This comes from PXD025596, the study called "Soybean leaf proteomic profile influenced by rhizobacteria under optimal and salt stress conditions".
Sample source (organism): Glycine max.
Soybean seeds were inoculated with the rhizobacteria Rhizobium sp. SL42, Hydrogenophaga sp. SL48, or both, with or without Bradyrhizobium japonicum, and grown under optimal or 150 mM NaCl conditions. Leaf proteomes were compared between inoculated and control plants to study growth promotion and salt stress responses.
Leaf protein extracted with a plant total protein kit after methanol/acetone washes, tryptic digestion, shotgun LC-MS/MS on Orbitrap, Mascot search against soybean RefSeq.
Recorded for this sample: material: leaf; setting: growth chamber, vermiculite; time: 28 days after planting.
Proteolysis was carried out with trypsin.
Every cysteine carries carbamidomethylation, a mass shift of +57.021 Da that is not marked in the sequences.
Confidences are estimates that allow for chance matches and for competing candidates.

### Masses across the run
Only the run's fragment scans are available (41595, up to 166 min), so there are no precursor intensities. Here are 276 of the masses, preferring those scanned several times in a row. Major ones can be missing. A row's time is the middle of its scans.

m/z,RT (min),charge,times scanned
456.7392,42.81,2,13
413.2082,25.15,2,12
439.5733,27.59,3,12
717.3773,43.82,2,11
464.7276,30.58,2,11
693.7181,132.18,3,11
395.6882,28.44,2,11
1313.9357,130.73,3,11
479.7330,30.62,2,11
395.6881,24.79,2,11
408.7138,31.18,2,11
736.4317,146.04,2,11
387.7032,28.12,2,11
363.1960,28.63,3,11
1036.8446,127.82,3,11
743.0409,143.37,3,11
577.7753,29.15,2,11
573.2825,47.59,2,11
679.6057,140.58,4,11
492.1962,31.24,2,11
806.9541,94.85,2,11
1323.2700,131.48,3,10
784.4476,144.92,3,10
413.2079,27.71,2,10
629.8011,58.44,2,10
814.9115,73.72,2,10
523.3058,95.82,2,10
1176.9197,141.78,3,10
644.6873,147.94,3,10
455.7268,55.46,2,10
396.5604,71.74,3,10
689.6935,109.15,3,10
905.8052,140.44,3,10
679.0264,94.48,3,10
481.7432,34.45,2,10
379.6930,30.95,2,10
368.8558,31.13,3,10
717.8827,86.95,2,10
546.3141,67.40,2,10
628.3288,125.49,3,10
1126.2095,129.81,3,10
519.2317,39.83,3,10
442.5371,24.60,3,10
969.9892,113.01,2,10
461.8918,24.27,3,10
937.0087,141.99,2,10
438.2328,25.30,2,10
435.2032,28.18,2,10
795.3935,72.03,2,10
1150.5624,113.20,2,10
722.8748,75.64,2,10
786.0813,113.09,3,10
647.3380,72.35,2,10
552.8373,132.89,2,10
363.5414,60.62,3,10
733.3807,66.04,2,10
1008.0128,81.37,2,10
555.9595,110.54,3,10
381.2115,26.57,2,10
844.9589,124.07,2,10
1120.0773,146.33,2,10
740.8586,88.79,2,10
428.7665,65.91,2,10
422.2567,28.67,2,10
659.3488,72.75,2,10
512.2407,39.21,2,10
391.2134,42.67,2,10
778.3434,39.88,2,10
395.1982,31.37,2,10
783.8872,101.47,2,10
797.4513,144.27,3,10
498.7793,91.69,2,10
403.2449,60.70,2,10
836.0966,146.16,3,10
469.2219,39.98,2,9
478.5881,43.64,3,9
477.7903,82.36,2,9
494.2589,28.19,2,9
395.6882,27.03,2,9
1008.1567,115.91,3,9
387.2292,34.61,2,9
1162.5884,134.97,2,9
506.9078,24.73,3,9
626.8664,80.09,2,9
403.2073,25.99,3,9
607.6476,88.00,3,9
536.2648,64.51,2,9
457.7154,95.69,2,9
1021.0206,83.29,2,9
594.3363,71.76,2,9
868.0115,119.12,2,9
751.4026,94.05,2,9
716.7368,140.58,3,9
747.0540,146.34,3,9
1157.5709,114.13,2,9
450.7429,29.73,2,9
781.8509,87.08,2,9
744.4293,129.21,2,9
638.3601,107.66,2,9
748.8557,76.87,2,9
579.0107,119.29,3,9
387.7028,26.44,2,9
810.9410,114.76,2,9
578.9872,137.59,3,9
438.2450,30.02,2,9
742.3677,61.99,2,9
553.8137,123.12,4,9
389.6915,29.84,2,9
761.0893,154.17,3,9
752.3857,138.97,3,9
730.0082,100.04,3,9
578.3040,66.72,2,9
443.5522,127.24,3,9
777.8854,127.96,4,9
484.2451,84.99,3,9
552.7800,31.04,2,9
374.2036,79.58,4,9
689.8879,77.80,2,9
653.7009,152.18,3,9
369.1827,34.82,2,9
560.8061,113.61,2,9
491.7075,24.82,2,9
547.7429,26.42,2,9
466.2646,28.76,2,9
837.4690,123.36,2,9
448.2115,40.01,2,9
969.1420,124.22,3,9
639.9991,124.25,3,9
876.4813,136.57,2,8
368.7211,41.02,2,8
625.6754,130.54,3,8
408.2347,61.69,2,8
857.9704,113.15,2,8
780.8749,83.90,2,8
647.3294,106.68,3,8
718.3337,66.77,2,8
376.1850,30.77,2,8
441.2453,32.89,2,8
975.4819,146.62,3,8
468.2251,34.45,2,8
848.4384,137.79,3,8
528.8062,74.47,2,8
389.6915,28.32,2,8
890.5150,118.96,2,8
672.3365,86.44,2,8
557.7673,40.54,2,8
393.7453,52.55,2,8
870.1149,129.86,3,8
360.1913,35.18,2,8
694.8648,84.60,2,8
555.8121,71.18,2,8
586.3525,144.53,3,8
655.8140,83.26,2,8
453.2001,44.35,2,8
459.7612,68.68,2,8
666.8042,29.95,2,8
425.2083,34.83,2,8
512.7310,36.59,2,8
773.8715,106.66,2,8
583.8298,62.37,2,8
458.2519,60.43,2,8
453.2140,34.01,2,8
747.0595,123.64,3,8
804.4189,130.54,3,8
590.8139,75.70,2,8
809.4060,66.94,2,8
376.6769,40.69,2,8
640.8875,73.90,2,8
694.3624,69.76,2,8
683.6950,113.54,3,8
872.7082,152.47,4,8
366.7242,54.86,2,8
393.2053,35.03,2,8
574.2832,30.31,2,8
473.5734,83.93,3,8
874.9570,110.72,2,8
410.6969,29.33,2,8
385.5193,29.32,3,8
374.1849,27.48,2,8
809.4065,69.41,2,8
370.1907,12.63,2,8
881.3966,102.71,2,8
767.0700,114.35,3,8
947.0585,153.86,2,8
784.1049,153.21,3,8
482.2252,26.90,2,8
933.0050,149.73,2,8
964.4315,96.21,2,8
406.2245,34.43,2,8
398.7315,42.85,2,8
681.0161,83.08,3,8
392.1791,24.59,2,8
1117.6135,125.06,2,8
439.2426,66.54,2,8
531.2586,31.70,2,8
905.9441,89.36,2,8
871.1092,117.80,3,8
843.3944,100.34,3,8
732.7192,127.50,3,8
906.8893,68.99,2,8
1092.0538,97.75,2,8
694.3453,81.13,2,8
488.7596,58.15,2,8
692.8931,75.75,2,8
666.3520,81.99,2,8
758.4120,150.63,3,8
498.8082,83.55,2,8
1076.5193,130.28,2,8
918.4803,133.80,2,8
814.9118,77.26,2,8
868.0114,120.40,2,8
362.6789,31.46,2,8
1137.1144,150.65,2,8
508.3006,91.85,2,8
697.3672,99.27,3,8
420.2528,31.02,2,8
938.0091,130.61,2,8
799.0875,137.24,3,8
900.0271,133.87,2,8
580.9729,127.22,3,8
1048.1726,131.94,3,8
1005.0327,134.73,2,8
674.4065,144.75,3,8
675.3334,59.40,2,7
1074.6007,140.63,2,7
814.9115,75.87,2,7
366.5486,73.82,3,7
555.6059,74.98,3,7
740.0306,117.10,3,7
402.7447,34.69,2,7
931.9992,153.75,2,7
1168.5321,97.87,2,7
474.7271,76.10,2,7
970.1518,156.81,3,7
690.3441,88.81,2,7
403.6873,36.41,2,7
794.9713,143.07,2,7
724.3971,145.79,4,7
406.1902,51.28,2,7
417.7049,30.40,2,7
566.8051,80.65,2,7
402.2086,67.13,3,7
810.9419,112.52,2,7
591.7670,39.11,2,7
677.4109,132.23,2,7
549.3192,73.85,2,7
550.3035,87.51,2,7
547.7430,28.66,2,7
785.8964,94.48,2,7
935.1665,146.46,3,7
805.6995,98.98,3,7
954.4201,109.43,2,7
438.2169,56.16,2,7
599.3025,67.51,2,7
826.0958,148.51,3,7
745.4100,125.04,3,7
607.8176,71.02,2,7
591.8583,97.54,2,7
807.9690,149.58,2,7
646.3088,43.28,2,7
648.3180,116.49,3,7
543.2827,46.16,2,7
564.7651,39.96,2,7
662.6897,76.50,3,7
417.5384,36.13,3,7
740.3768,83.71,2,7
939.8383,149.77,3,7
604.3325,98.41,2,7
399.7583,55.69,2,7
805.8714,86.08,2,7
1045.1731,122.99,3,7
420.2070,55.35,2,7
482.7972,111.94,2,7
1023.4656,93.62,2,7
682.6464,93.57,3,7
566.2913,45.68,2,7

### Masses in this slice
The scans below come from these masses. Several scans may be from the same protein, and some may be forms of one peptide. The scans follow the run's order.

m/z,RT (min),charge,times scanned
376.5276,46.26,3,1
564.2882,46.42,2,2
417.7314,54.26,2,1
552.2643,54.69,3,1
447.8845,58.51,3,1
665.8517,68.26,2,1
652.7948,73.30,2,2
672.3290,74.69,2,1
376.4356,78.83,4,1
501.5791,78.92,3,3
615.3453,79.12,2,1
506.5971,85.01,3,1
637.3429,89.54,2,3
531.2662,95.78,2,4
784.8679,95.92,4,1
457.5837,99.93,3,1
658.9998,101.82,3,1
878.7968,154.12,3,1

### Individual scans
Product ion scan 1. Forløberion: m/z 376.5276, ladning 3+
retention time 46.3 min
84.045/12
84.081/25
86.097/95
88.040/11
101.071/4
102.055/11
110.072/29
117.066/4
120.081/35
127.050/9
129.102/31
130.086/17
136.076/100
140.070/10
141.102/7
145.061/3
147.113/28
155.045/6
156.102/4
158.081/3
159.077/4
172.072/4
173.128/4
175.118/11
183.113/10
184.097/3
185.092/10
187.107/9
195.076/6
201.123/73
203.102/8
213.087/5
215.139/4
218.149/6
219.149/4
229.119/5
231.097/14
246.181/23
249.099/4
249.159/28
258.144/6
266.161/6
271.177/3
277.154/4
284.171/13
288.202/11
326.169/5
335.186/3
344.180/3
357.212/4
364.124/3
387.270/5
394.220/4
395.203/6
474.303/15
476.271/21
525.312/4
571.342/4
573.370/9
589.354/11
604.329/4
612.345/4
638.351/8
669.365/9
Likeliest peptide: DLETGSLQHK, 0.99
Protein: Prolyl endopeptidase (LOC100812955, A0A0R0GGG0)
Fragment ions:
| m/z | ion |
|---|---|
| 86.097 | immonium L/I |
| 201.123 | a2 |
| 129.102 | y1-H2O |
| 110.072 | immonium H |
| 147.113 | y1 |
| 84.081 | immonium K-NH3 |
| 130.086 | y1-NH3 |
| 284.171 | y2 |
| 84.045 | immonium E-H2O |
| 102.055 | immonium E |
| 88.040 | a1 |
| 669.365 | y6 |
| 258.144 | GSL internal |
| 266.161 | y2-H2O |
| 395.203 | y3-NH3 |
| 326.169 | LET-H2O internal |
| 229.119 | b2 |
| 525.312 | y4 |
| 612.345 | y5 |
| 101.071 | immonium Q |
| 394.220 | y3-H2O |
| 344.180 | LET internal |
| 335.186 | y6(2+) |

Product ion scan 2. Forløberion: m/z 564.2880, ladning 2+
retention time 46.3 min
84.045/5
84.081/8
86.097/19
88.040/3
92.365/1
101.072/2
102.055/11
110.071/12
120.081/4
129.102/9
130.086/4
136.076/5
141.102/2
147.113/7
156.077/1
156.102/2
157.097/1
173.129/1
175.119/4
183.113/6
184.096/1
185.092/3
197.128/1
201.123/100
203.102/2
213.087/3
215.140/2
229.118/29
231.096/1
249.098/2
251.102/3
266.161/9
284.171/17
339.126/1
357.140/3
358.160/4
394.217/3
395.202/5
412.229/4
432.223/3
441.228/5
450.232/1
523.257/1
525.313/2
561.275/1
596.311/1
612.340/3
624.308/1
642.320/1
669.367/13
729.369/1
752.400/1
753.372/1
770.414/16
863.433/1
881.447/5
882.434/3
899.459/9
Same neutral mass as scan 1, at another charge and at about the same time. Recurring here: scan 1's b2, y1, y2, y4, y5 and y6.
Likeliest peptide: DLETGSLQHK, 0.99
Protein: Prolyl endopeptidase (LOC100812955, A0A0R0GGG0)
Fragment ions:
| m/z | ion |
|---|---|
| 201.123 | a2 |
| 229.118 | b2 |
| 86.097 | immonium L/I |
| 284.171 | y2 |
| 770.414 | y7 |
| 669.367 | y6 |
| 110.071 | immonium H |
| 102.055 | immonium E |
| 129.102 | y1-H2O |
| 266.161 | y2-H2O |
| 899.459 | y8 |
| 84.081 | immonium K-NH3 |
| 147.113 | y1 |
| 881.447 | y8-H2O |
| 441.228 | y8-H2O(2+) |
| 84.045 | immonium E-H2O |
| 395.202 | y3-NH3 |
| 412.229 | y3 |
| 130.086 | y1-NH3 |
| 358.160 | b3 |
| 612.340 | y5 |
| 88.040 | a1 |
| 213.087 | ET-H2O internal |
| 882.434 | y8-NH3 |
| 394.217 | y3-H2O |
| 525.313 | y4 |
| 101.072 | immonium Q |
| 203.102 | ET-CO internal |
| 752.400 | y7-H2O |
| 231.096 | ET internal |
| 450.232 | y8(2+) |

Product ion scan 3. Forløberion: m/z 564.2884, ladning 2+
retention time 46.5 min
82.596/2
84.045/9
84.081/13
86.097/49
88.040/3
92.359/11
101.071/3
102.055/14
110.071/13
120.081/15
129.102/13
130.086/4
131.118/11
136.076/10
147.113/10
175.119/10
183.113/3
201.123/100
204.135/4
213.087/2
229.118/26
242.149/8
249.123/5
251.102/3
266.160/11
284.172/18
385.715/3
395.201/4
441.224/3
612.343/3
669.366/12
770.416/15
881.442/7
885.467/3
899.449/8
The same precursor as scan 2 and at about the same time. Recurring here: that scan's b2, y1, y2, y5, y6, y7 and y8.
Likeliest peptide: DLETGSLQHK, 0.99
Protein: Prolyl endopeptidase (LOC100812955, A0A0R0GGG0)
Fragment ions:
| m/z | ion |
|---|---|
| 201.123 | a2 |
| 86.097 | immonium L/I |
| 229.118 | b2 |
| 284.172 | y2 |
| 770.416 | y7 |
| 102.055 | immonium E |
| 110.071 | immonium H |
| 129.102 | y1-H2O |
| 84.081 | immonium K-NH3 |
| 669.366 | y6 |
| 266.160 | y2-H2O |
| 147.113 | y1 |
| 84.045 | immonium E-H2O |
| 899.449 | y8 |
| 242.149 | LQ internal |
| 881.442 | y8-H2O |
| 130.086 | y1-NH3 |
| 395.201 | y3-NH3 |
| 88.040 | a1 |
| 101.071 | immonium Q |
| 612.343 | y5 |
| 385.715 | y7(2+) |
| 441.224 | y8-H2O(2+) |

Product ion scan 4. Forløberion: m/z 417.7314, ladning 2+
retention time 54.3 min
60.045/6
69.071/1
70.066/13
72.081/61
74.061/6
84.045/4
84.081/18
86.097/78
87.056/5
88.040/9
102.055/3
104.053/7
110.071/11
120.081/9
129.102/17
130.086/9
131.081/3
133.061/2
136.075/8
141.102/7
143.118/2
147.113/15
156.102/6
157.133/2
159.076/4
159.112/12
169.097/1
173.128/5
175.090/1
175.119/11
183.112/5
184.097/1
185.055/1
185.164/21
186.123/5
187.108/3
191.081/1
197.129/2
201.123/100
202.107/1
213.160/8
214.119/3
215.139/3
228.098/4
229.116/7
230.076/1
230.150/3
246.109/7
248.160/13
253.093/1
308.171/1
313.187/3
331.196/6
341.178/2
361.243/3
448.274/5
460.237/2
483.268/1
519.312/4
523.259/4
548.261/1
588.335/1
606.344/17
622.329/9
Likeliest peptide: DISASLTK, 0.99
Protein: acylaminoacyl-peptidase (LOC100803600, A0A0R0HYJ0)
Fragment ions:
| m/z | ion |
|---|---|
| 201.123 | a2 |
| 86.097 | immonium L/I |
| 84.081 | immonium K-NH3 |
| 606.344 | y6 |
| 129.102 | y1-H2O |
| 147.113 | y1 |
| 248.160 | y2 |
| 88.040 | a1 |
| 130.086 | y1-NH3 |
| 229.116 | b2 |
| 246.109 | SAS internal |
| 60.045 | immonium S |
| 74.061 | immonium T |
| 448.274 | y4 |
| 519.312 | y5 |
| 228.098 | SAS-H2O internal |
| 159.076 | SA internal |
| 215.139 | LT internal |
| 230.150 | y2-H2O |
| 131.081 | SA-CO internal |
| 361.243 | y3 |
| 197.129 | LT-H2O internal |
| 588.335 | y6-H2O |

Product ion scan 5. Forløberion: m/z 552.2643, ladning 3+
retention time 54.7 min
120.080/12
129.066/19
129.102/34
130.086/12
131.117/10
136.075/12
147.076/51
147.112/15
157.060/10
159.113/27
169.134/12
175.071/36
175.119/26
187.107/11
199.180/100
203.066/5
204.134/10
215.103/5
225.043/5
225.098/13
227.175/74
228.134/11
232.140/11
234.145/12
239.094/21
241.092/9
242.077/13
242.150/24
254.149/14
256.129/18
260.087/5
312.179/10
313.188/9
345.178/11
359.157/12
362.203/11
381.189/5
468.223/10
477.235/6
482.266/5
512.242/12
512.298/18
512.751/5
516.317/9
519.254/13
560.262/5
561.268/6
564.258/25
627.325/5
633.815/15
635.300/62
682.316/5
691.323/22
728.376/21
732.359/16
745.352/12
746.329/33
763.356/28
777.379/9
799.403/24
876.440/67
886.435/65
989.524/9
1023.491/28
Likeliest peptide: SSVDSGVHSATDSLHR, 0.99
Protein: acylaminoacyl-peptidase (LOC100803600, A0A0R0HYJ0)
Fragment ions:
| m/z | ion |
|---|---|
| 886.435 | y8 |
| 147.076 | a2 |
| 175.071 | b2 |
| 1023.491 | y9 |
| 175.119 | y1 |
| 799.403 | y7 |
| 691.323 | y13(2+) |
| 728.376 | y6 |
| 256.129 | b3-H2O |
| 512.298 | y4 |
| 732.359 | y14-NH3(2+) |
| 633.815 | y12(2+) |
| 242.077 | DSG-H2O internal |
| 359.157 | VDSG internal |
| 512.242 | y9(2+) |
| 312.179 | y2 |
| 157.060 | b2-H2O |
| 682.316 | y13-H2O(2+) |
| 381.189 | SGVH internal |
| 627.325 | y5 |
| 260.087 | DSG internal |
Apparently also in the isolation window: ILLQASDQSK, charge 2, m/z 551.81; its peaks: y1 147.112, b2 227.175, y2 234.145, y3 362.203, y5 564.258, y6 635.300, y7 763.356, y8 876.440, y9 989.524

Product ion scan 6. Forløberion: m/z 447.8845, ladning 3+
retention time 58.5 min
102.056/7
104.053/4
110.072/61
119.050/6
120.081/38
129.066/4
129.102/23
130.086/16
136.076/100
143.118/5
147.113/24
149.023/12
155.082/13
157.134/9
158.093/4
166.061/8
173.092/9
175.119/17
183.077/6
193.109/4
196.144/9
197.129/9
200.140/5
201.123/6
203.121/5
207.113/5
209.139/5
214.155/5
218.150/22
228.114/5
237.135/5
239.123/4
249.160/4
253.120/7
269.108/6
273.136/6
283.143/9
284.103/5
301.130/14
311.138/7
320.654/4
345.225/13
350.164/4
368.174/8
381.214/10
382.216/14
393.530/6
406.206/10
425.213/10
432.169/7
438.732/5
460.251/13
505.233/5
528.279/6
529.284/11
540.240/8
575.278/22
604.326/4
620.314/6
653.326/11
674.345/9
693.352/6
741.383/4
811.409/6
Likeliest peptide: YHMVHVDDVAR, 0.99
Protein: NAD-dependent epimerase/dehydratase domain-containing protein (LOC547660, K7MTZ4)
Fragment ions:
| m/z | ion |
|---|---|
| 136.076 | immonium Y |
| 110.072 | immonium H |
| 575.278 | y5 |
| 175.119 | y1 |
| 301.130 | b2 |
| 460.251 | y4 |
| 345.225 | y3 |
| 406.206 | y7(2+) |
| 674.345 | y6 |
| 368.174 | HMV internal |
| 432.169 | b3 |
| 393.530 | y10(3+) |
| 273.136 | a2 |
| 269.108 | HM internal |
| 811.409 | y7 |
| 209.139 | VH-CO internal |
| 237.135 | VH internal |
| 505.233 | HMVH internal |
| 158.093 | y1-NH3 |
| 104.053 | immonium M |

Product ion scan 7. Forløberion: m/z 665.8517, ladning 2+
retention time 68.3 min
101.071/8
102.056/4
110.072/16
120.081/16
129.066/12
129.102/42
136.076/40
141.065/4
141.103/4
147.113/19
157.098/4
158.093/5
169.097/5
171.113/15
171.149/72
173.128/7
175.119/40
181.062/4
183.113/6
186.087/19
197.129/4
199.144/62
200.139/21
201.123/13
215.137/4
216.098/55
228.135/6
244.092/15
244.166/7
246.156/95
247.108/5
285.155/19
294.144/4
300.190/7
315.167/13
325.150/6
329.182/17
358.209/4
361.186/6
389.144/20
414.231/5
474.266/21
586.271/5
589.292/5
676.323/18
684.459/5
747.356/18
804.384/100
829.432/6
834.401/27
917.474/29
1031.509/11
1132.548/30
Likeliest peptide: VVTNLGASDIDAR, 0.99
Protein: TOG domain-containing protein (GLYMA_13G229200, A0A368UHE3)
Fragment ions:
| m/z | ion |
|---|---|
| 804.384 | y8 |
| 246.156 | y2 |
| 171.149 | a2 |
| 199.144 | b2 |
| 216.098 | TN internal |
| 175.119 | y1 |
| 1132.548 | y11 |
| 917.474 | y9 |
| 474.266 | y4 |
| 200.139 | NL-CO internal |
| 285.155 | NLG internal |
| 676.323 | y6 |
| 747.356 | y7 |
| 329.182 | TNL internal |
| 171.113 | LG internal |
| 201.123 | VT internal |
| 315.167 | VTN internal |
| 129.066 | GA internal |
| 1031.509 | y10 |
| 101.071 | GA-CO internal |
| 300.190 | b3 |
| 173.128 | VT-CO internal |
| 183.113 | VT-H2O internal |
| 361.186 | y3 |
| 228.135 | NL internal |
| 158.093 | y1-NH3 |
| 589.292 | y5 |
| 414.231 | b4 |

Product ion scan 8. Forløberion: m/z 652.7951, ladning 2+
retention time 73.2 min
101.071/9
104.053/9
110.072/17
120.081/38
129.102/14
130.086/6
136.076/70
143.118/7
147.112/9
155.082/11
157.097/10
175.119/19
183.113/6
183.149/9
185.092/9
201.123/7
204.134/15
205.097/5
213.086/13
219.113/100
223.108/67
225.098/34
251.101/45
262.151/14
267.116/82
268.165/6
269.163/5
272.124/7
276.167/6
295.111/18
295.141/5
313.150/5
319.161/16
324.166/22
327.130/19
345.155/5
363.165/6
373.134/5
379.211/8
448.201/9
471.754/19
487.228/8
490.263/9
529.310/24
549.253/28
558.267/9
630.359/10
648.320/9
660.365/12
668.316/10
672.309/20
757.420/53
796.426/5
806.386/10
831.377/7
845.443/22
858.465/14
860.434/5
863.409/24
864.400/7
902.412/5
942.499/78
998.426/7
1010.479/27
Likeliest peptide: YMFGGTVTEDGK, 0.99
Protein: Prolyl endopeptidase (LOC100812955, A0A0R0GGG0)
Fragment ions:
| m/z | ion |
|---|---|
| 267.116 | a2 |
| 136.076 | immonium Y |
| 120.081 | immonium F |
| 549.253 | y5 |
| 1010.479 | y10 |
| 863.409 | y9 |
| 295.111 | b2 |
| 319.161 | y3 |
| 204.134 | y2 |
| 129.102 | y1-H2O |
| 806.386 | y8 |
| 448.201 | y4 |
| 648.320 | y6 |
| 104.053 | immonium M |
| 147.112 | y1 |
| 130.086 | y1-NH3 |
| 363.165 | FGGT internal |
Apparently also in the isolation window: SHVYANPDNVTPGIVESR, charge 3, m/z 652.33; its peaks: y1 175.119, b2 225.098, y2 262.151, b3 324.166, b4 487.228, y4 490.263, b5 558.267, y6 660.365, b6 672.309, y7 757.420, y8 858.465, b9 998.426

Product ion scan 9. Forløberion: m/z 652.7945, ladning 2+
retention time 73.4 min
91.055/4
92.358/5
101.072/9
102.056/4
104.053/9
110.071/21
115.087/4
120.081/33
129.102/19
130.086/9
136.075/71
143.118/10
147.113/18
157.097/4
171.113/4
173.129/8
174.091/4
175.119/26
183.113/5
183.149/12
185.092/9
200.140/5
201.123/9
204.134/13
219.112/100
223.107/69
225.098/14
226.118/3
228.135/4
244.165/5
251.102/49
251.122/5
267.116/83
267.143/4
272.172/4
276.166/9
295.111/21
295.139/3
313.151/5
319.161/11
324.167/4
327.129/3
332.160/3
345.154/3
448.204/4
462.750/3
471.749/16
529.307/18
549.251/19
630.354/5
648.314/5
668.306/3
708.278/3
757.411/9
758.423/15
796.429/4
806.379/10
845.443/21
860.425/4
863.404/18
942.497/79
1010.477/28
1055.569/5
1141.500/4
Same precursor as scan 8 and at about the same time. Shared peaks include scan 8's y1, y2, y3, y4, y5, y6, y9 and y10.
Likeliest peptide: YMFGGTVTEDGK, 0.99
Protein: Prolyl endopeptidase (LOC100812955, A0A0R0GGG0)
Fragment ions:
| m/z | ion |
|---|---|
| 267.116 | a2 |
| 136.075 | immonium Y |
| 120.081 | immonium F |
| 1010.477 | y10 |
| 295.111 | b2 |
| 129.102 | y1-H2O |
| 549.251 | y5 |
| 863.404 | y9 |
| 147.113 | y1 |
| 204.134 | y2 |
| 319.161 | y3 |
| 104.053 | immonium M |
| 130.086 | y1-NH3 |
| 648.314 | y6 |
| 102.056 | immonium E |
| 448.204 | y4 |
Apparently also in the isolation window: SYLPSQTPSGLR, charge 2, m/z 653.35; its peaks: y1 175.119, b2 251.102, y5 529.307, y6 630.354, y8 845.443, y9 942.497

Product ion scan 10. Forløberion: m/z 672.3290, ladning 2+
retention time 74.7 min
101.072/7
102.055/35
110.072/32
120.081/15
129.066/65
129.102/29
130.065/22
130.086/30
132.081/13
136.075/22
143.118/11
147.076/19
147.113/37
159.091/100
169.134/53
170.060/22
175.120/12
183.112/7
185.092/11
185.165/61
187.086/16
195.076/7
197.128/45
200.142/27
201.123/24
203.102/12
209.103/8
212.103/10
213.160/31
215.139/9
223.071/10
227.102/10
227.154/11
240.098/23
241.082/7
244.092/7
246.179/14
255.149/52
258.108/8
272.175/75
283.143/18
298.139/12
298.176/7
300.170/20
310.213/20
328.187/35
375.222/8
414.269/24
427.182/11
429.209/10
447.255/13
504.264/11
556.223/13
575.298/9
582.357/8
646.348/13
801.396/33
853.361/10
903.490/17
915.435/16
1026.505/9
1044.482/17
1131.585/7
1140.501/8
Likeliest peptide: WLENPEAEEVK, 0.99
Protein: Prolyl endopeptidase (LOC100812955, A0A0R0GGG0)
Fragment ions:
| m/z | ion |
|---|---|
| 159.091 | immonium W |
| 272.175 | a2 |
| 147.113 | y1 |
| 102.055 | immonium E |
| 801.396 | y7 |
| 130.086 | y1-NH3 |
| 129.102 | y1-H2O |
| 300.170 | b2 |
| 1044.482 | y9 |
| 915.435 | y8 |
| 246.179 | y2 |
| 556.223 | PEAEE internal |
| 298.139 | PEA internal |
| 427.182 | PEAE internal |
| 504.264 | y4 |
| 429.209 | b3 |
| 575.298 | y5 |
| 375.222 | y3 |

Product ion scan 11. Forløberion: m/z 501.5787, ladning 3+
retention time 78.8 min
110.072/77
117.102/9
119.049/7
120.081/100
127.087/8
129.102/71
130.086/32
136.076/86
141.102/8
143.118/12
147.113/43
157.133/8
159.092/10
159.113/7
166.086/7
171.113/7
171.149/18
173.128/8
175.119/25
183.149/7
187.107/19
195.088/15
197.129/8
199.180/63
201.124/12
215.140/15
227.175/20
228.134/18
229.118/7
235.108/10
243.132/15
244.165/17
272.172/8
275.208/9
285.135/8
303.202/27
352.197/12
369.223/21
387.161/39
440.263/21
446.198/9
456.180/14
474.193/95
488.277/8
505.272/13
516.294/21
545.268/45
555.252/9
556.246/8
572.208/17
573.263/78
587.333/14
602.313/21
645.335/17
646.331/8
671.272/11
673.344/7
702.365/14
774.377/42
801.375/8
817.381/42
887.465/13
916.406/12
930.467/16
Likeliest peptide: RDDSVLDDFHGVK, 0.99
Protein: Prolyl endopeptidase (LOC100812955, A0A0R0GGG0)
Fragment ions:
| m/z | ion |
|---|---|
| 120.081 | immonium F |
| 474.193 | b4 |
| 573.263 | b5 |
| 110.072 | immonium H |
| 129.102 | y1-H2O |
| 545.268 | a5 |
| 147.113 | y1 |
| 817.381 | y7 |
| 387.161 | b3 |
| 130.086 | y1-NH3 |
| 303.202 | y3 |
| 440.263 | y4 |
| 187.107 | SV internal |
| 930.467 | y8 |
| 195.088 | HG internal |
| 456.180 | b4-H2O |
| 587.333 | y5 |
| 702.365 | y6 |
| 201.124 | LD-CO internal |
| 916.406 | b8 |
| 446.198 | a4 |
| 555.252 | b5-H2O |
| 801.375 | b7 |
| 556.246 | b5-NH3 |
| 285.135 | FH internal |
| 229.118 | LD internal |
| 159.113 | SV-CO internal |

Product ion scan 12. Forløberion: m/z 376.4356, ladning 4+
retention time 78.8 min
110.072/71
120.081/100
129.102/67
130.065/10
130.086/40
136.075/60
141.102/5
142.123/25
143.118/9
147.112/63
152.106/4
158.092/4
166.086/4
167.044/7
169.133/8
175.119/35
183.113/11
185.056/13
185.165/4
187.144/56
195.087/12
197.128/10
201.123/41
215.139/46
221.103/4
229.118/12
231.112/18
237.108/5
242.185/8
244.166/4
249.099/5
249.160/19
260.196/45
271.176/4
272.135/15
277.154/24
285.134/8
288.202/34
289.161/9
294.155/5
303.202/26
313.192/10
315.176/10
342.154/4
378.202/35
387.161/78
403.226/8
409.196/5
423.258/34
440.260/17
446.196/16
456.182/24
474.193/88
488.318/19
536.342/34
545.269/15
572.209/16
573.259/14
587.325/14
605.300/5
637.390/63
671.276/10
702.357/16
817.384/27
Same neutral mass as scan 11, in a different charge state and at about the same time. Shared peaks include that scan's b4, b5, y1, y3, y4, y5, y6 and y7.
Likeliest peptide: RDDSVLDDFHGVK, 0.99
Protein: Prolyl endopeptidase (LOC100812955, A0A0R0GGG0)
Fragment ions:
| m/z | ion |
|---|---|
| 120.081 | immonium F |
| 474.193 | b4 |
| 387.161 | b3 |
| 110.072 | immonium H |
| 129.102 | y1-H2O |
| 147.112 | y1 |
| 130.086 | y1-NH3 |
| 817.384 | y7 |
| 303.202 | y3 |
| 456.182 | b4-H2O |
| 440.260 | y4 |
| 446.196 | a4 |
| 702.357 | y6 |
| 545.269 | a5 |
| 272.135 | b2 |
| 573.259 | b5 |
| 587.325 | y5 |
| 409.196 | y7(2+) |
| 294.155 | HGV internal |
| 152.106 | y3(2+) |
| 342.154 | FHG internal |

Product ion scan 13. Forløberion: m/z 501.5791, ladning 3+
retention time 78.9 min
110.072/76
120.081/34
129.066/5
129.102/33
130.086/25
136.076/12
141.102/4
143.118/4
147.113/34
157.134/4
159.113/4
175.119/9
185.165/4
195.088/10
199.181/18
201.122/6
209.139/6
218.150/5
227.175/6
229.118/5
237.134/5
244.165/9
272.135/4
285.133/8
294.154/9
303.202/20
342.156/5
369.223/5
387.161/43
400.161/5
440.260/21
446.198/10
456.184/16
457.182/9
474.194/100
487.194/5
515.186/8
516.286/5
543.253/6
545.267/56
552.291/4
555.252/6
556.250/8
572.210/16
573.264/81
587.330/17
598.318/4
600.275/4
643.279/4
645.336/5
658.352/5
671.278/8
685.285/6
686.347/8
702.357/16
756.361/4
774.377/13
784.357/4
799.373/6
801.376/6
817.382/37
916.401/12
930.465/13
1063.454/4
The same precursor as scan 11 and at about the same time. The peaks in common include scan 11's b8, y1, y3, y4, y5, y6, y7 and y8.
Likeliest peptide: RDDSVLDDFHGVK, 0.99
Protein: Prolyl endopeptidase (LOC100812955, A0A0R0GGG0)
Fragment ions:
| m/z | ion |
|---|---|
| 474.194 | b4 |
| 573.264 | b5 |
| 110.072 | immonium H |
| 545.267 | a5 |
| 387.161 | b3 |
| 817.382 | y7 |
| 147.113 | y1 |
| 120.081 | immonium F |
| 129.102 | y1-H2O |
| 130.086 | y1-NH3 |
| 440.260 | y4 |
| 303.202 | y3 |
| 587.330 | y5 |
| 456.184 | b4-H2O |
| 702.357 | y6 |
| 930.465 | y8 |
| 916.401 | b8 |
| 446.198 | a4 |
| 195.088 | HG internal |
| 457.182 | DFHG internal |
| 294.154 | HGV internal |
| 285.133 | FH internal |
| 515.186 | DDFH internal |
| 686.347 | b6 |
| 555.252 | b5-H2O |
| 801.376 | b7 |
| 201.122 | LD-CO internal |
| 799.373 | y7-H2O |
| 229.118 | LD internal |
| 400.161 | DFH internal |
| 342.156 | FHG internal |
| 658.352 | a6 |
| 272.135 | b2 |

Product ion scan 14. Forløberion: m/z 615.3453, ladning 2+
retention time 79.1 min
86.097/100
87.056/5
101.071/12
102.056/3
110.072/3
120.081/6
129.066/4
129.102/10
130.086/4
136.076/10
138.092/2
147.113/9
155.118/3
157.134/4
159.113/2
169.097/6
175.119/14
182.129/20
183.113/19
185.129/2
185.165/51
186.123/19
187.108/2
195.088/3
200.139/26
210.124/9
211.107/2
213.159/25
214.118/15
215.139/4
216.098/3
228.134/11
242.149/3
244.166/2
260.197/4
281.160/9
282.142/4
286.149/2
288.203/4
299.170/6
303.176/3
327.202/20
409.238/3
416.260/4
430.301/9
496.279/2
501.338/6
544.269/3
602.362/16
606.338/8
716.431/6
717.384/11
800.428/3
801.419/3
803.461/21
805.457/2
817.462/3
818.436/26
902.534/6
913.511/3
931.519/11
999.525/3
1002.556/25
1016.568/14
Likeliest peptide: QVALTDSVLQR, 0.99
Protein: Prolyl endopeptidase (LOC100812955, A0A0R0GGG0)
Fragment ions:
| m/z | ion |
|---|---|
| 86.097 | immonium L/I |
| 185.165 | VL-CO internal |
| 818.436 | y7 |
| 200.139 | a2 |
| 213.159 | VL internal |
| 1002.556 | y9 |
| 602.362 | y5 |
| 175.119 | y1 |
| 101.071 | a1 |
| 228.134 | b2 |
| 931.519 | y8 |
| 717.384 | y6 |
| 210.124 | b2-H2O |
| 281.160 | b3-H2O |
| 606.338 | precursor-H2O(2+) |
| 299.170 | b3 |
| 169.097 | SV-H2O internal |
| 215.139 | LT internal |
| 157.134 | AL-CO internal |
| 282.142 | b3-NH3 |
| 416.260 | y3 |
| 242.149 | LQ internal |
| 303.176 | y2 |
| 800.428 | y7-H2O |
| 913.511 | y8-H2O |
| 211.107 | b2-NH3 |
| 185.129 | AL internal |
| 187.108 | SV internal |
| 496.279 | b5-NH3 |
| 159.113 | SV-CO internal |
| 286.149 | y2-NH3 |

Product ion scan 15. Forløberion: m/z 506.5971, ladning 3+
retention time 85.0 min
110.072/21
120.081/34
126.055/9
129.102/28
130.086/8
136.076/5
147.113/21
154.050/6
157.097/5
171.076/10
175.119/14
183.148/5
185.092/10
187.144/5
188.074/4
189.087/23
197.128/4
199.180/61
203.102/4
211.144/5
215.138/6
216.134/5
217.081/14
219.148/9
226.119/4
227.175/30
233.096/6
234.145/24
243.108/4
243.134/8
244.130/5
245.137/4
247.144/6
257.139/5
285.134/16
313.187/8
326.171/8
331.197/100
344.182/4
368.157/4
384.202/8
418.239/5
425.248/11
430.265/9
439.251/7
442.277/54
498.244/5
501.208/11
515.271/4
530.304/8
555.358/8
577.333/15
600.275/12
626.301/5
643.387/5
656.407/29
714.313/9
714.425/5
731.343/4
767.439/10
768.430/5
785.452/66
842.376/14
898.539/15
Likeliest peptide: SEFHVNQVFVPSK, 0.99
Protein: Prolyl endopeptidase (LOC100812955, A0A0R0GGG0)
Fragment ions:
| m/z | ion |
|---|---|
| 331.197 | y3 |
| 120.081 | immonium F |
| 129.102 | y1-H2O |
| 234.145 | y2 |
| 189.087 | a2 |
| 147.113 | y1 |
| 110.072 | immonium H |
| 577.333 | y5 |
| 217.081 | b2 |
| 842.376 | b7 |
| 600.275 | b5 |
| 501.208 | b4 |
| 430.265 | y4 |
| 714.313 | b6 |
| 130.086 | y1-NH3 |
| 313.187 | y3-H2O |
| 384.202 | FHV internal |
| 216.134 | y2-H2O |
| 157.097 | y3-H2O(2+) |
| 498.244 | FHVN internal |
Apparently also in the isolation window: MEDDKLAALNQLR, charge 3, m/z 506.26; its peaks: y1 175.119, y4 530.304, y5 643.387, y6 714.425, y8 898.539

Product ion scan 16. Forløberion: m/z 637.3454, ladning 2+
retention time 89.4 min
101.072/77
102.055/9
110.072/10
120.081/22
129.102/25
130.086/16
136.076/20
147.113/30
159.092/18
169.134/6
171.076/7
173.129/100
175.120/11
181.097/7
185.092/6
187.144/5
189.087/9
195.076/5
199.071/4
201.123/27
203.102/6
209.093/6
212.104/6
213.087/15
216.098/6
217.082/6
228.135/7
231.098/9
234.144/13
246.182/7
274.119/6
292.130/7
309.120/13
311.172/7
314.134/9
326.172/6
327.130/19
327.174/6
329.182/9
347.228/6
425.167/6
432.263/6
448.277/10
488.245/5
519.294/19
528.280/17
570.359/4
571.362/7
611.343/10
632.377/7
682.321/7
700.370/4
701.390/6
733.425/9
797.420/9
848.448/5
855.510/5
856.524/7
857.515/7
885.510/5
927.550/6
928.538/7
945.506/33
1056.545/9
Likeliest peptide: TVQPDTLSWVK, 0.99
Protein: Prolyl endopeptidase (LOC100812955, A0A0R0GGG0)
Fragment ions:
| m/z | ion |
|---|---|
| 173.129 | a2 |
| 101.072 | immonium Q |
| 945.506 | y8 |
| 147.113 | y1 |
| 201.123 | b2 |
| 129.102 | y1-H2O |
| 519.294 | y4 |
| 159.092 | immonium W |
| 528.280 | y9-H2O(2+) |
| 130.086 | y1-NH3 |
| 213.087 | PD internal |
| 189.087 | DT-CO internal |
| 1056.545 | y9-NH3 |
| 314.134 | PDT internal |
| 329.182 | b3 |
| 733.425 | y6 |
| 228.135 | VQ internal |
| 311.172 | b3-H2O |
| 632.377 | y5 |
| 246.182 | y2 |
| 185.092 | PD-CO internal |
| 432.263 | y3 |
| 274.119 | SW internal |
| 217.082 | DT internal |
| 848.448 | y7 |
| 199.071 | DT-H2O internal |

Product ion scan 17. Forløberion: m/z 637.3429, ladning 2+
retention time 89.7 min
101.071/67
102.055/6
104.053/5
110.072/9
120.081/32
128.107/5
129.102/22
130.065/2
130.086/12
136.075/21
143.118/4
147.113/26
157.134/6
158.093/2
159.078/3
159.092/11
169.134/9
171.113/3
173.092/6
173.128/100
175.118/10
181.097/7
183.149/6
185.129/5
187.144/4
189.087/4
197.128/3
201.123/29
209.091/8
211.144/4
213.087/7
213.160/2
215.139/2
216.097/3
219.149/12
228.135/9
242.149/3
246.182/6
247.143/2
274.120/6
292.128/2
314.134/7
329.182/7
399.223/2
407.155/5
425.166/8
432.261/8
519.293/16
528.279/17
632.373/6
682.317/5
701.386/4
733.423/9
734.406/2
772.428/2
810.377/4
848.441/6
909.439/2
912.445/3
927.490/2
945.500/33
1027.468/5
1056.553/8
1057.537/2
The same precursor as scan 16 and at about the same time. Recurring here: that scan's y1, y2, y3, y4, y5, y6, y7 and y8.
Likeliest peptide: TVQPDTLSWVK, 0.99
Protein: Prolyl endopeptidase (LOC100812955, A0A0R0GGG0)
Fragment ions:
| m/z | ion |
|---|---|
| 173.128 | a2 |
| 101.071 | immonium Q |
| 945.500 | y8 |
| 201.123 | b2 |
| 147.113 | y1 |
| 129.102 | y1-H2O |
| 528.279 | y9-H2O(2+) |
| 519.293 | y4 |
| 130.086 | y1-NH3 |
| 159.092 | immonium W |
| 228.135 | VQ internal |
| 733.423 | y6 |
| 432.261 | y3 |
| 213.087 | PD internal |
| 314.134 | PDT internal |
| 329.182 | b3 |
| 274.120 | SW internal |
| 848.441 | y7 |
| 246.182 | y2 |
| 632.373 | y5 |
| 187.144 | TL-CO internal |
| 197.128 | TL-H2O internal |
| 215.139 | TL internal |
| 927.490 | y8-H2O |

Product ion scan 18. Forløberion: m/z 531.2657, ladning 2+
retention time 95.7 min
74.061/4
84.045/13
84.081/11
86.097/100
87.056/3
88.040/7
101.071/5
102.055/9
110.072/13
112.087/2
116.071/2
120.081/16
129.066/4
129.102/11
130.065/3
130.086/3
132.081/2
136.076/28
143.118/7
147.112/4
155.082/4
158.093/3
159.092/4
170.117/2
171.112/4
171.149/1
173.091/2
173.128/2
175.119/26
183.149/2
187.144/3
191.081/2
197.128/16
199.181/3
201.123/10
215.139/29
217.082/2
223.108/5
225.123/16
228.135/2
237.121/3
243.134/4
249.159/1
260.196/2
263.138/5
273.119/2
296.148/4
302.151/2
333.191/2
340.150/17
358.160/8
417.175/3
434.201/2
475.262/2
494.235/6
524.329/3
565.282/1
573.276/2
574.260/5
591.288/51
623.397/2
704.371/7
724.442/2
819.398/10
Likeliest peptide: EIDIPGFDR, 0.99
Protein: Prolyl endopeptidase (LOC100812955, A0A0R0GGG0)
Fragment ions:
| m/z | ion |
|---|---|
| 86.097 | immonium L/I |
| 591.288 | y5 |
| 215.139 | a2 |
| 175.119 | y1 |
| 340.150 | b3-H2O |
| 120.081 | immonium F |
| 225.123 | b2-H2O |
| 84.045 | immonium E-H2O |
| 819.398 | y7 |
| 102.055 | a1 |
| 358.160 | b3 |
| 704.371 | y6 |
| 88.040 | immonium D |
| 494.235 | y4 |
| 574.260 | y5-NH3 |
| 155.082 | PG internal |
| 296.148 | y5(2+) |
| 243.134 | b2 |
| 158.093 | y1-NH3 |
| 417.175 | PGFD internal |
| 302.151 | PGF internal |
| 573.276 | y5-H2O |
| 273.119 | y2-NH3 |
| 112.087 | immonium R-NH3 |

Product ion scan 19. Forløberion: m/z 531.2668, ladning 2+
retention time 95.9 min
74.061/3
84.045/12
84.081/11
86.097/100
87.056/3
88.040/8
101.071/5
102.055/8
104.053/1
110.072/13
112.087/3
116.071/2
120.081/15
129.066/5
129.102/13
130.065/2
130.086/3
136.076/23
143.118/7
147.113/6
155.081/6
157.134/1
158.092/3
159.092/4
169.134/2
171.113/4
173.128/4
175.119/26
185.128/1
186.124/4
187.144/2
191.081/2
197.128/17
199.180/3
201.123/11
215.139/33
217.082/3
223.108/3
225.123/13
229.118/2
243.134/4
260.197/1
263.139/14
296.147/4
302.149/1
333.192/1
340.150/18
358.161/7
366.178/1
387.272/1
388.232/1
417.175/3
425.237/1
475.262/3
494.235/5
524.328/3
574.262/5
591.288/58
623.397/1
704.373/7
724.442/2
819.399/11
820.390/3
Same precursor as scan 18 and at about the same time. Shared peaks include that scan's b2, b3, y1, y4, y5, y5(2+), y6 and y7.
Likeliest peptide: EIDIPGFDR, 0.99
Protein: Prolyl endopeptidase (LOC100812955, A0A0R0GGG0)
Fragment ions:
| m/z | ion |
|---|---|
| 86.097 | immonium L/I |
| 591.288 | y5 |
| 215.139 | a2 |
| 175.119 | y1 |
| 340.150 | b3-H2O |
| 120.081 | immonium F |
| 225.123 | b2-H2O |
| 84.045 | immonium E-H2O |
| 201.123 | ID-CO internal |
| 819.399 | y7 |
| 102.055 | a1 |
| 88.040 | immonium D |
| 704.373 | y6 |
| 358.161 | b3 |
| 155.081 | PG internal |
| 494.235 | y4 |
| 574.262 | y5-NH3 |
| 243.134 | b2 |
| 296.147 | y5(2+) |
| 158.092 | y1-NH3 |
| 112.087 | immonium R-NH3 |
| 417.175 | PGFD internal |
| 229.118 | ID internal |
| 302.149 | PGF internal |

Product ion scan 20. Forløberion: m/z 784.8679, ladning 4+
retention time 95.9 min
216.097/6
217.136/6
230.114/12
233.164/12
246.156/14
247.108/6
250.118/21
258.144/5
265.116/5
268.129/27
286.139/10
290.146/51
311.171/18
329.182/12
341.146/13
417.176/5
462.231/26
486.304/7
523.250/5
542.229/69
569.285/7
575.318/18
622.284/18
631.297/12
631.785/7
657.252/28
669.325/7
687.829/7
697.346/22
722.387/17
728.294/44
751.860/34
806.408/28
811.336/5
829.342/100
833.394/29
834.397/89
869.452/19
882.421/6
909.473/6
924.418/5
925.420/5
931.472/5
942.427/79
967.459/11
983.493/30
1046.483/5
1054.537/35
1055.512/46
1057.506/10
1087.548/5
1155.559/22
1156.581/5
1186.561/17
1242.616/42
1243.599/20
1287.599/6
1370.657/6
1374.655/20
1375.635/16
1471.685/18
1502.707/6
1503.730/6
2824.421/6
Likeliest peptide: RPWEQHPDQSIQYPSTMLLTADHDDR, 0.99
Protein: Prolyl endopeptidase (LOC100812955, A0A0R0GGG0)
Fragment ions:
| m/z | ion |
|---|---|
| 829.342 | y7 |
| 834.397 | b6 |
| 942.427 | y8 |
| 542.229 | y4 |
| 290.146 | y2 |
| 1055.512 | y9 |
| 728.294 | y6 |
| 751.860 | b12(2+) |
| 833.394 | b13(2+) |
| 657.252 | y5 |
| 806.408 | a6 |
| 268.129 | PST-H2O internal |
| 697.346 | b5 |
| 1374.655 | b11 |
| 1471.685 | y13 |
| 311.171 | QSI-H2O internal |
| 622.284 | b10-H2O(2+) |
| 1186.561 | y10 |
| 341.146 | PDQ internal |
| 631.297 | b10(2+) |
| 329.182 | QSI internal |
| 967.459 | b16-NH3(2+) |
| 286.139 | PST internal |
| 569.285 | b4 |
| 687.829 | b11(2+) |
| 669.325 | PDQSIQ internal |
| 1287.599 | y11 |
| 216.097 | QS internal |
| 1502.707 | b12 |
| 925.420 | b15(2+) |
| 811.336 | y7-H2O |
| 924.418 | y8-H2O |
| 1046.483 | b8 |

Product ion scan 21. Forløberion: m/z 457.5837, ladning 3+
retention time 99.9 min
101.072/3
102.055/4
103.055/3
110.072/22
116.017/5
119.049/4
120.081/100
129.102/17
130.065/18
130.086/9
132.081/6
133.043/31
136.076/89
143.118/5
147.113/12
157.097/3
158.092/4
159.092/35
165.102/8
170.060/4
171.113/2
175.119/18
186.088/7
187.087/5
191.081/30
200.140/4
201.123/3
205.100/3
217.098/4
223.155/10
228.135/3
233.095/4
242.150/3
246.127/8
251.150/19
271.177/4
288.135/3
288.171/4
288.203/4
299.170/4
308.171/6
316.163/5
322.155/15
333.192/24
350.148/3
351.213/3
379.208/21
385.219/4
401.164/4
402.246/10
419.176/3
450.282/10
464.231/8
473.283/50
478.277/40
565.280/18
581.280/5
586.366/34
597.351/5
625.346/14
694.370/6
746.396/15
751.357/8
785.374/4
Likeliest peptide: HLGAVFCIANIR, 0.99
Protein: Prolyl endopeptidase (LOC100812955, A0A0R0GGG0)
Fragment ions:
| m/z | ion |
|---|---|
| 120.081 | immonium F |
| 473.283 | y4 |
| 478.277 | b5 |
| 586.366 | y5 |
| 133.043 | immonium C(cam) |
| 110.072 | immonium H |
| 379.208 | b4 |
| 251.150 | b2 |
| 175.119 | y1 |
| 746.396 | y6 |
| 625.346 | b6 |
| 223.155 | a2 |
| 450.282 | a5 |
| 402.246 | y3 |
| 186.088 | AN internal |
| 308.171 | b3 |
| 143.118 | LG-CO internal |
| 597.351 | a6 |
| 288.203 | y2 |
| 271.177 | y2-NH3 |
| 200.140 | NI-CO internal |
| 385.219 | y3-NH3 |
| 785.374 | b7 |
| 158.092 | y1-NH3 |
| 299.170 | IAN internal |
| 351.213 | a4 |
| 228.135 | NI internal |
| 242.150 | LGA internal |
| 171.113 | LG internal |

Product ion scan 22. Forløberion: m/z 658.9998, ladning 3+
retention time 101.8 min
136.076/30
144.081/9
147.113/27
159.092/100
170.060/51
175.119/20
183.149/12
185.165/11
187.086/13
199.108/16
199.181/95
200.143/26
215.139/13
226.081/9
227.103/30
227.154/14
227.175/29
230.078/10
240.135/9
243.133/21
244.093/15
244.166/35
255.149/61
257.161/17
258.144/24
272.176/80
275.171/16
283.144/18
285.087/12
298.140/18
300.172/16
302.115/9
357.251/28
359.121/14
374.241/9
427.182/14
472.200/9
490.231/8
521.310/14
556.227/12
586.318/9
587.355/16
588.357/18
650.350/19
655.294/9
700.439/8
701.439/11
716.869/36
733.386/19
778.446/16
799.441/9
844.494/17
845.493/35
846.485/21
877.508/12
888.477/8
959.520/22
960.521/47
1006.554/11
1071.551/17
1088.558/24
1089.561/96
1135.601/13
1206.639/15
Compared with scan 10, the neutral mass is about 631.33 Da heavier. Recurring here: that scan's b2 and y1. Moved by the same mass: that scan's y2 to 877.508 (y7 here), y3 to 1006.554 (y8 here), y4 to 1135.601 (y9 here), y5 to 1206.639 (y10 here).
Likeliest peptide: WLENPEAEEVKEFVQK, 0.99
Protein: Prolyl endopeptidase (LOC100812955, A0A0R0GGG0)
Fragment ions:
| m/z | ion |
|---|---|
| 159.092 | immonium W |
| 272.176 | a2 |
| 716.869 | y12(2+) |
| 147.113 | y1 |
| 258.144 | y2-NH3 |
| 650.350 | y5 |
| 298.140 | PEA internal |
| 257.161 | y2-H2O |
| 300.172 | b2 |
| 275.171 | y2 |
| 778.446 | y6 |
| 1206.639 | y10 |
| 521.310 | y4 |
| 427.182 | PEAE internal |
| 1135.601 | y9 |
| 556.227 | PEAEE internal |
| 877.508 | y7 |
| 1006.554 | y8 |
| 655.294 | PEAEEV internal |
| 374.241 | y3 |
Apparently also in the isolation window: LIEDGSLAELVR, charge 2, m/z 657.87; its peaks: y1 175.119, b2 227.175, y5 587.355, y6 700.439, y8 844.494, y9 959.520, y10 1088.558

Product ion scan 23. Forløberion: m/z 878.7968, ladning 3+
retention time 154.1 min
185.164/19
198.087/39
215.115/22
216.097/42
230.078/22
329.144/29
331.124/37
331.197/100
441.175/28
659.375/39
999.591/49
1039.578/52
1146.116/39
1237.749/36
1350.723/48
Likeliest peptide: AGSQDVNDVLTAIDHVINLGLASPSK, 0.60
Protein: acylaminoacyl-peptidase (LOC100803600, A0A0R0HYJ0), if the peptide is right
Fragment ions:
| m/z | ion |
|---|---|
| 331.197 | y3 |
| 999.591 | y10 |
| 1350.723 | y13 |
| 216.097 | b3 |
| 1146.116 | y22(2+) |
| 659.375 | y7 |
| 198.087 | b3-H2O |
| 331.124 | SQD internal |
| 329.144 | DVN internal |
| 441.175 | b5-H2O |
| 230.078 | ND internal |

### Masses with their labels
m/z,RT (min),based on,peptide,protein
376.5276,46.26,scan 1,DLETGSLQHK,Prolyl endopeptidase (A0A0R0GGG0)
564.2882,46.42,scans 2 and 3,DLETGSLQHK,Prolyl endopeptidase (A0A0R0GGG0)
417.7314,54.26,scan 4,DISASLTK,acylaminoacyl-peptidase (A0A0R0HYJ0)
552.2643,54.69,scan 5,SSVDSGVHSATDSLHR,acylaminoacyl-peptidase (A0A0R0HYJ0)
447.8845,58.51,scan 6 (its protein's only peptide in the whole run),YHMVHVDDVAR,NAD-dependent epimerase/dehydratase domain-containing protein (K7MTZ4) (rests on one peptide)
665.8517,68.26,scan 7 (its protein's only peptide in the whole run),VVTNLGASDIDAR,TOG domain-containing protein (A0A368UHE3) (rests on one peptide)
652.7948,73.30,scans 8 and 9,YMFGGTVTEDGK,Prolyl endopeptidase (A0A0R0GGG0)
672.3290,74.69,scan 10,WLENPEAEEVK,Prolyl endopeptidase (A0A0R0GGG0)
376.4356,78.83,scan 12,RDDSVLDDFHGVK,Prolyl endopeptidase (A0A0R0GGG0)
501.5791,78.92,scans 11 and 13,RDDSVLDDFHGVK,Prolyl endopeptidase (A0A0R0GGG0)
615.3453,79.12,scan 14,QVALTDSVLQR,Prolyl endopeptidase (A0A0R0GGG0)
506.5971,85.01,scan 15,SEFHVNQVFVPSK,Prolyl endopeptidase (A0A0R0GGG0)
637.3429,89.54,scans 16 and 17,TVQPDTLSWVK,Prolyl endopeptidase (A0A0R0GGG0)
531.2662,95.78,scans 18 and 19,EIDIPGFDR,Prolyl endopeptidase (A0A0R0GGG0)
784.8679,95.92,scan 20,RPWEQHPDQSIQYPSTMLLTADHDDR,Prolyl endopeptidase (A0A0R0GGG0)
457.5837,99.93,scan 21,HLGAVFCIANIR,Prolyl endopeptidase (A0A0R0GGG0)
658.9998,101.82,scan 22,WLENPEAEEVKEFVQK,Prolyl endopeptidase (A0A0R0GGG0)
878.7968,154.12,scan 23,AGSQDVNDVLTAIDHVINLGLASPSK (uncertain),"acylaminoacyl-peptidase (A0A0R0HYJ0), if the peptide is right"

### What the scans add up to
- Scans 1, 2, 3, 8, 9, 10, 11, 12, 13, 14, 15, 16, 17, 18, 19, 20, 21 and 22: 11 peptides of Prolyl endopeptidase (LOC100812955, A0A0R0GGG0). These scans cover residues 48-60, 67-93, 200-210, 275-286, 410-419, 469-490, 539-550 and 667-692 of its 762 residues.
- Scans 4 and 5: 2 peptides of acylaminoacyl-peptidase (LOC100803600, A0A0R0HYJ0). These scans cover residues 393-408 and 564-571 of its 827 residues. Scan 23 may belong here too.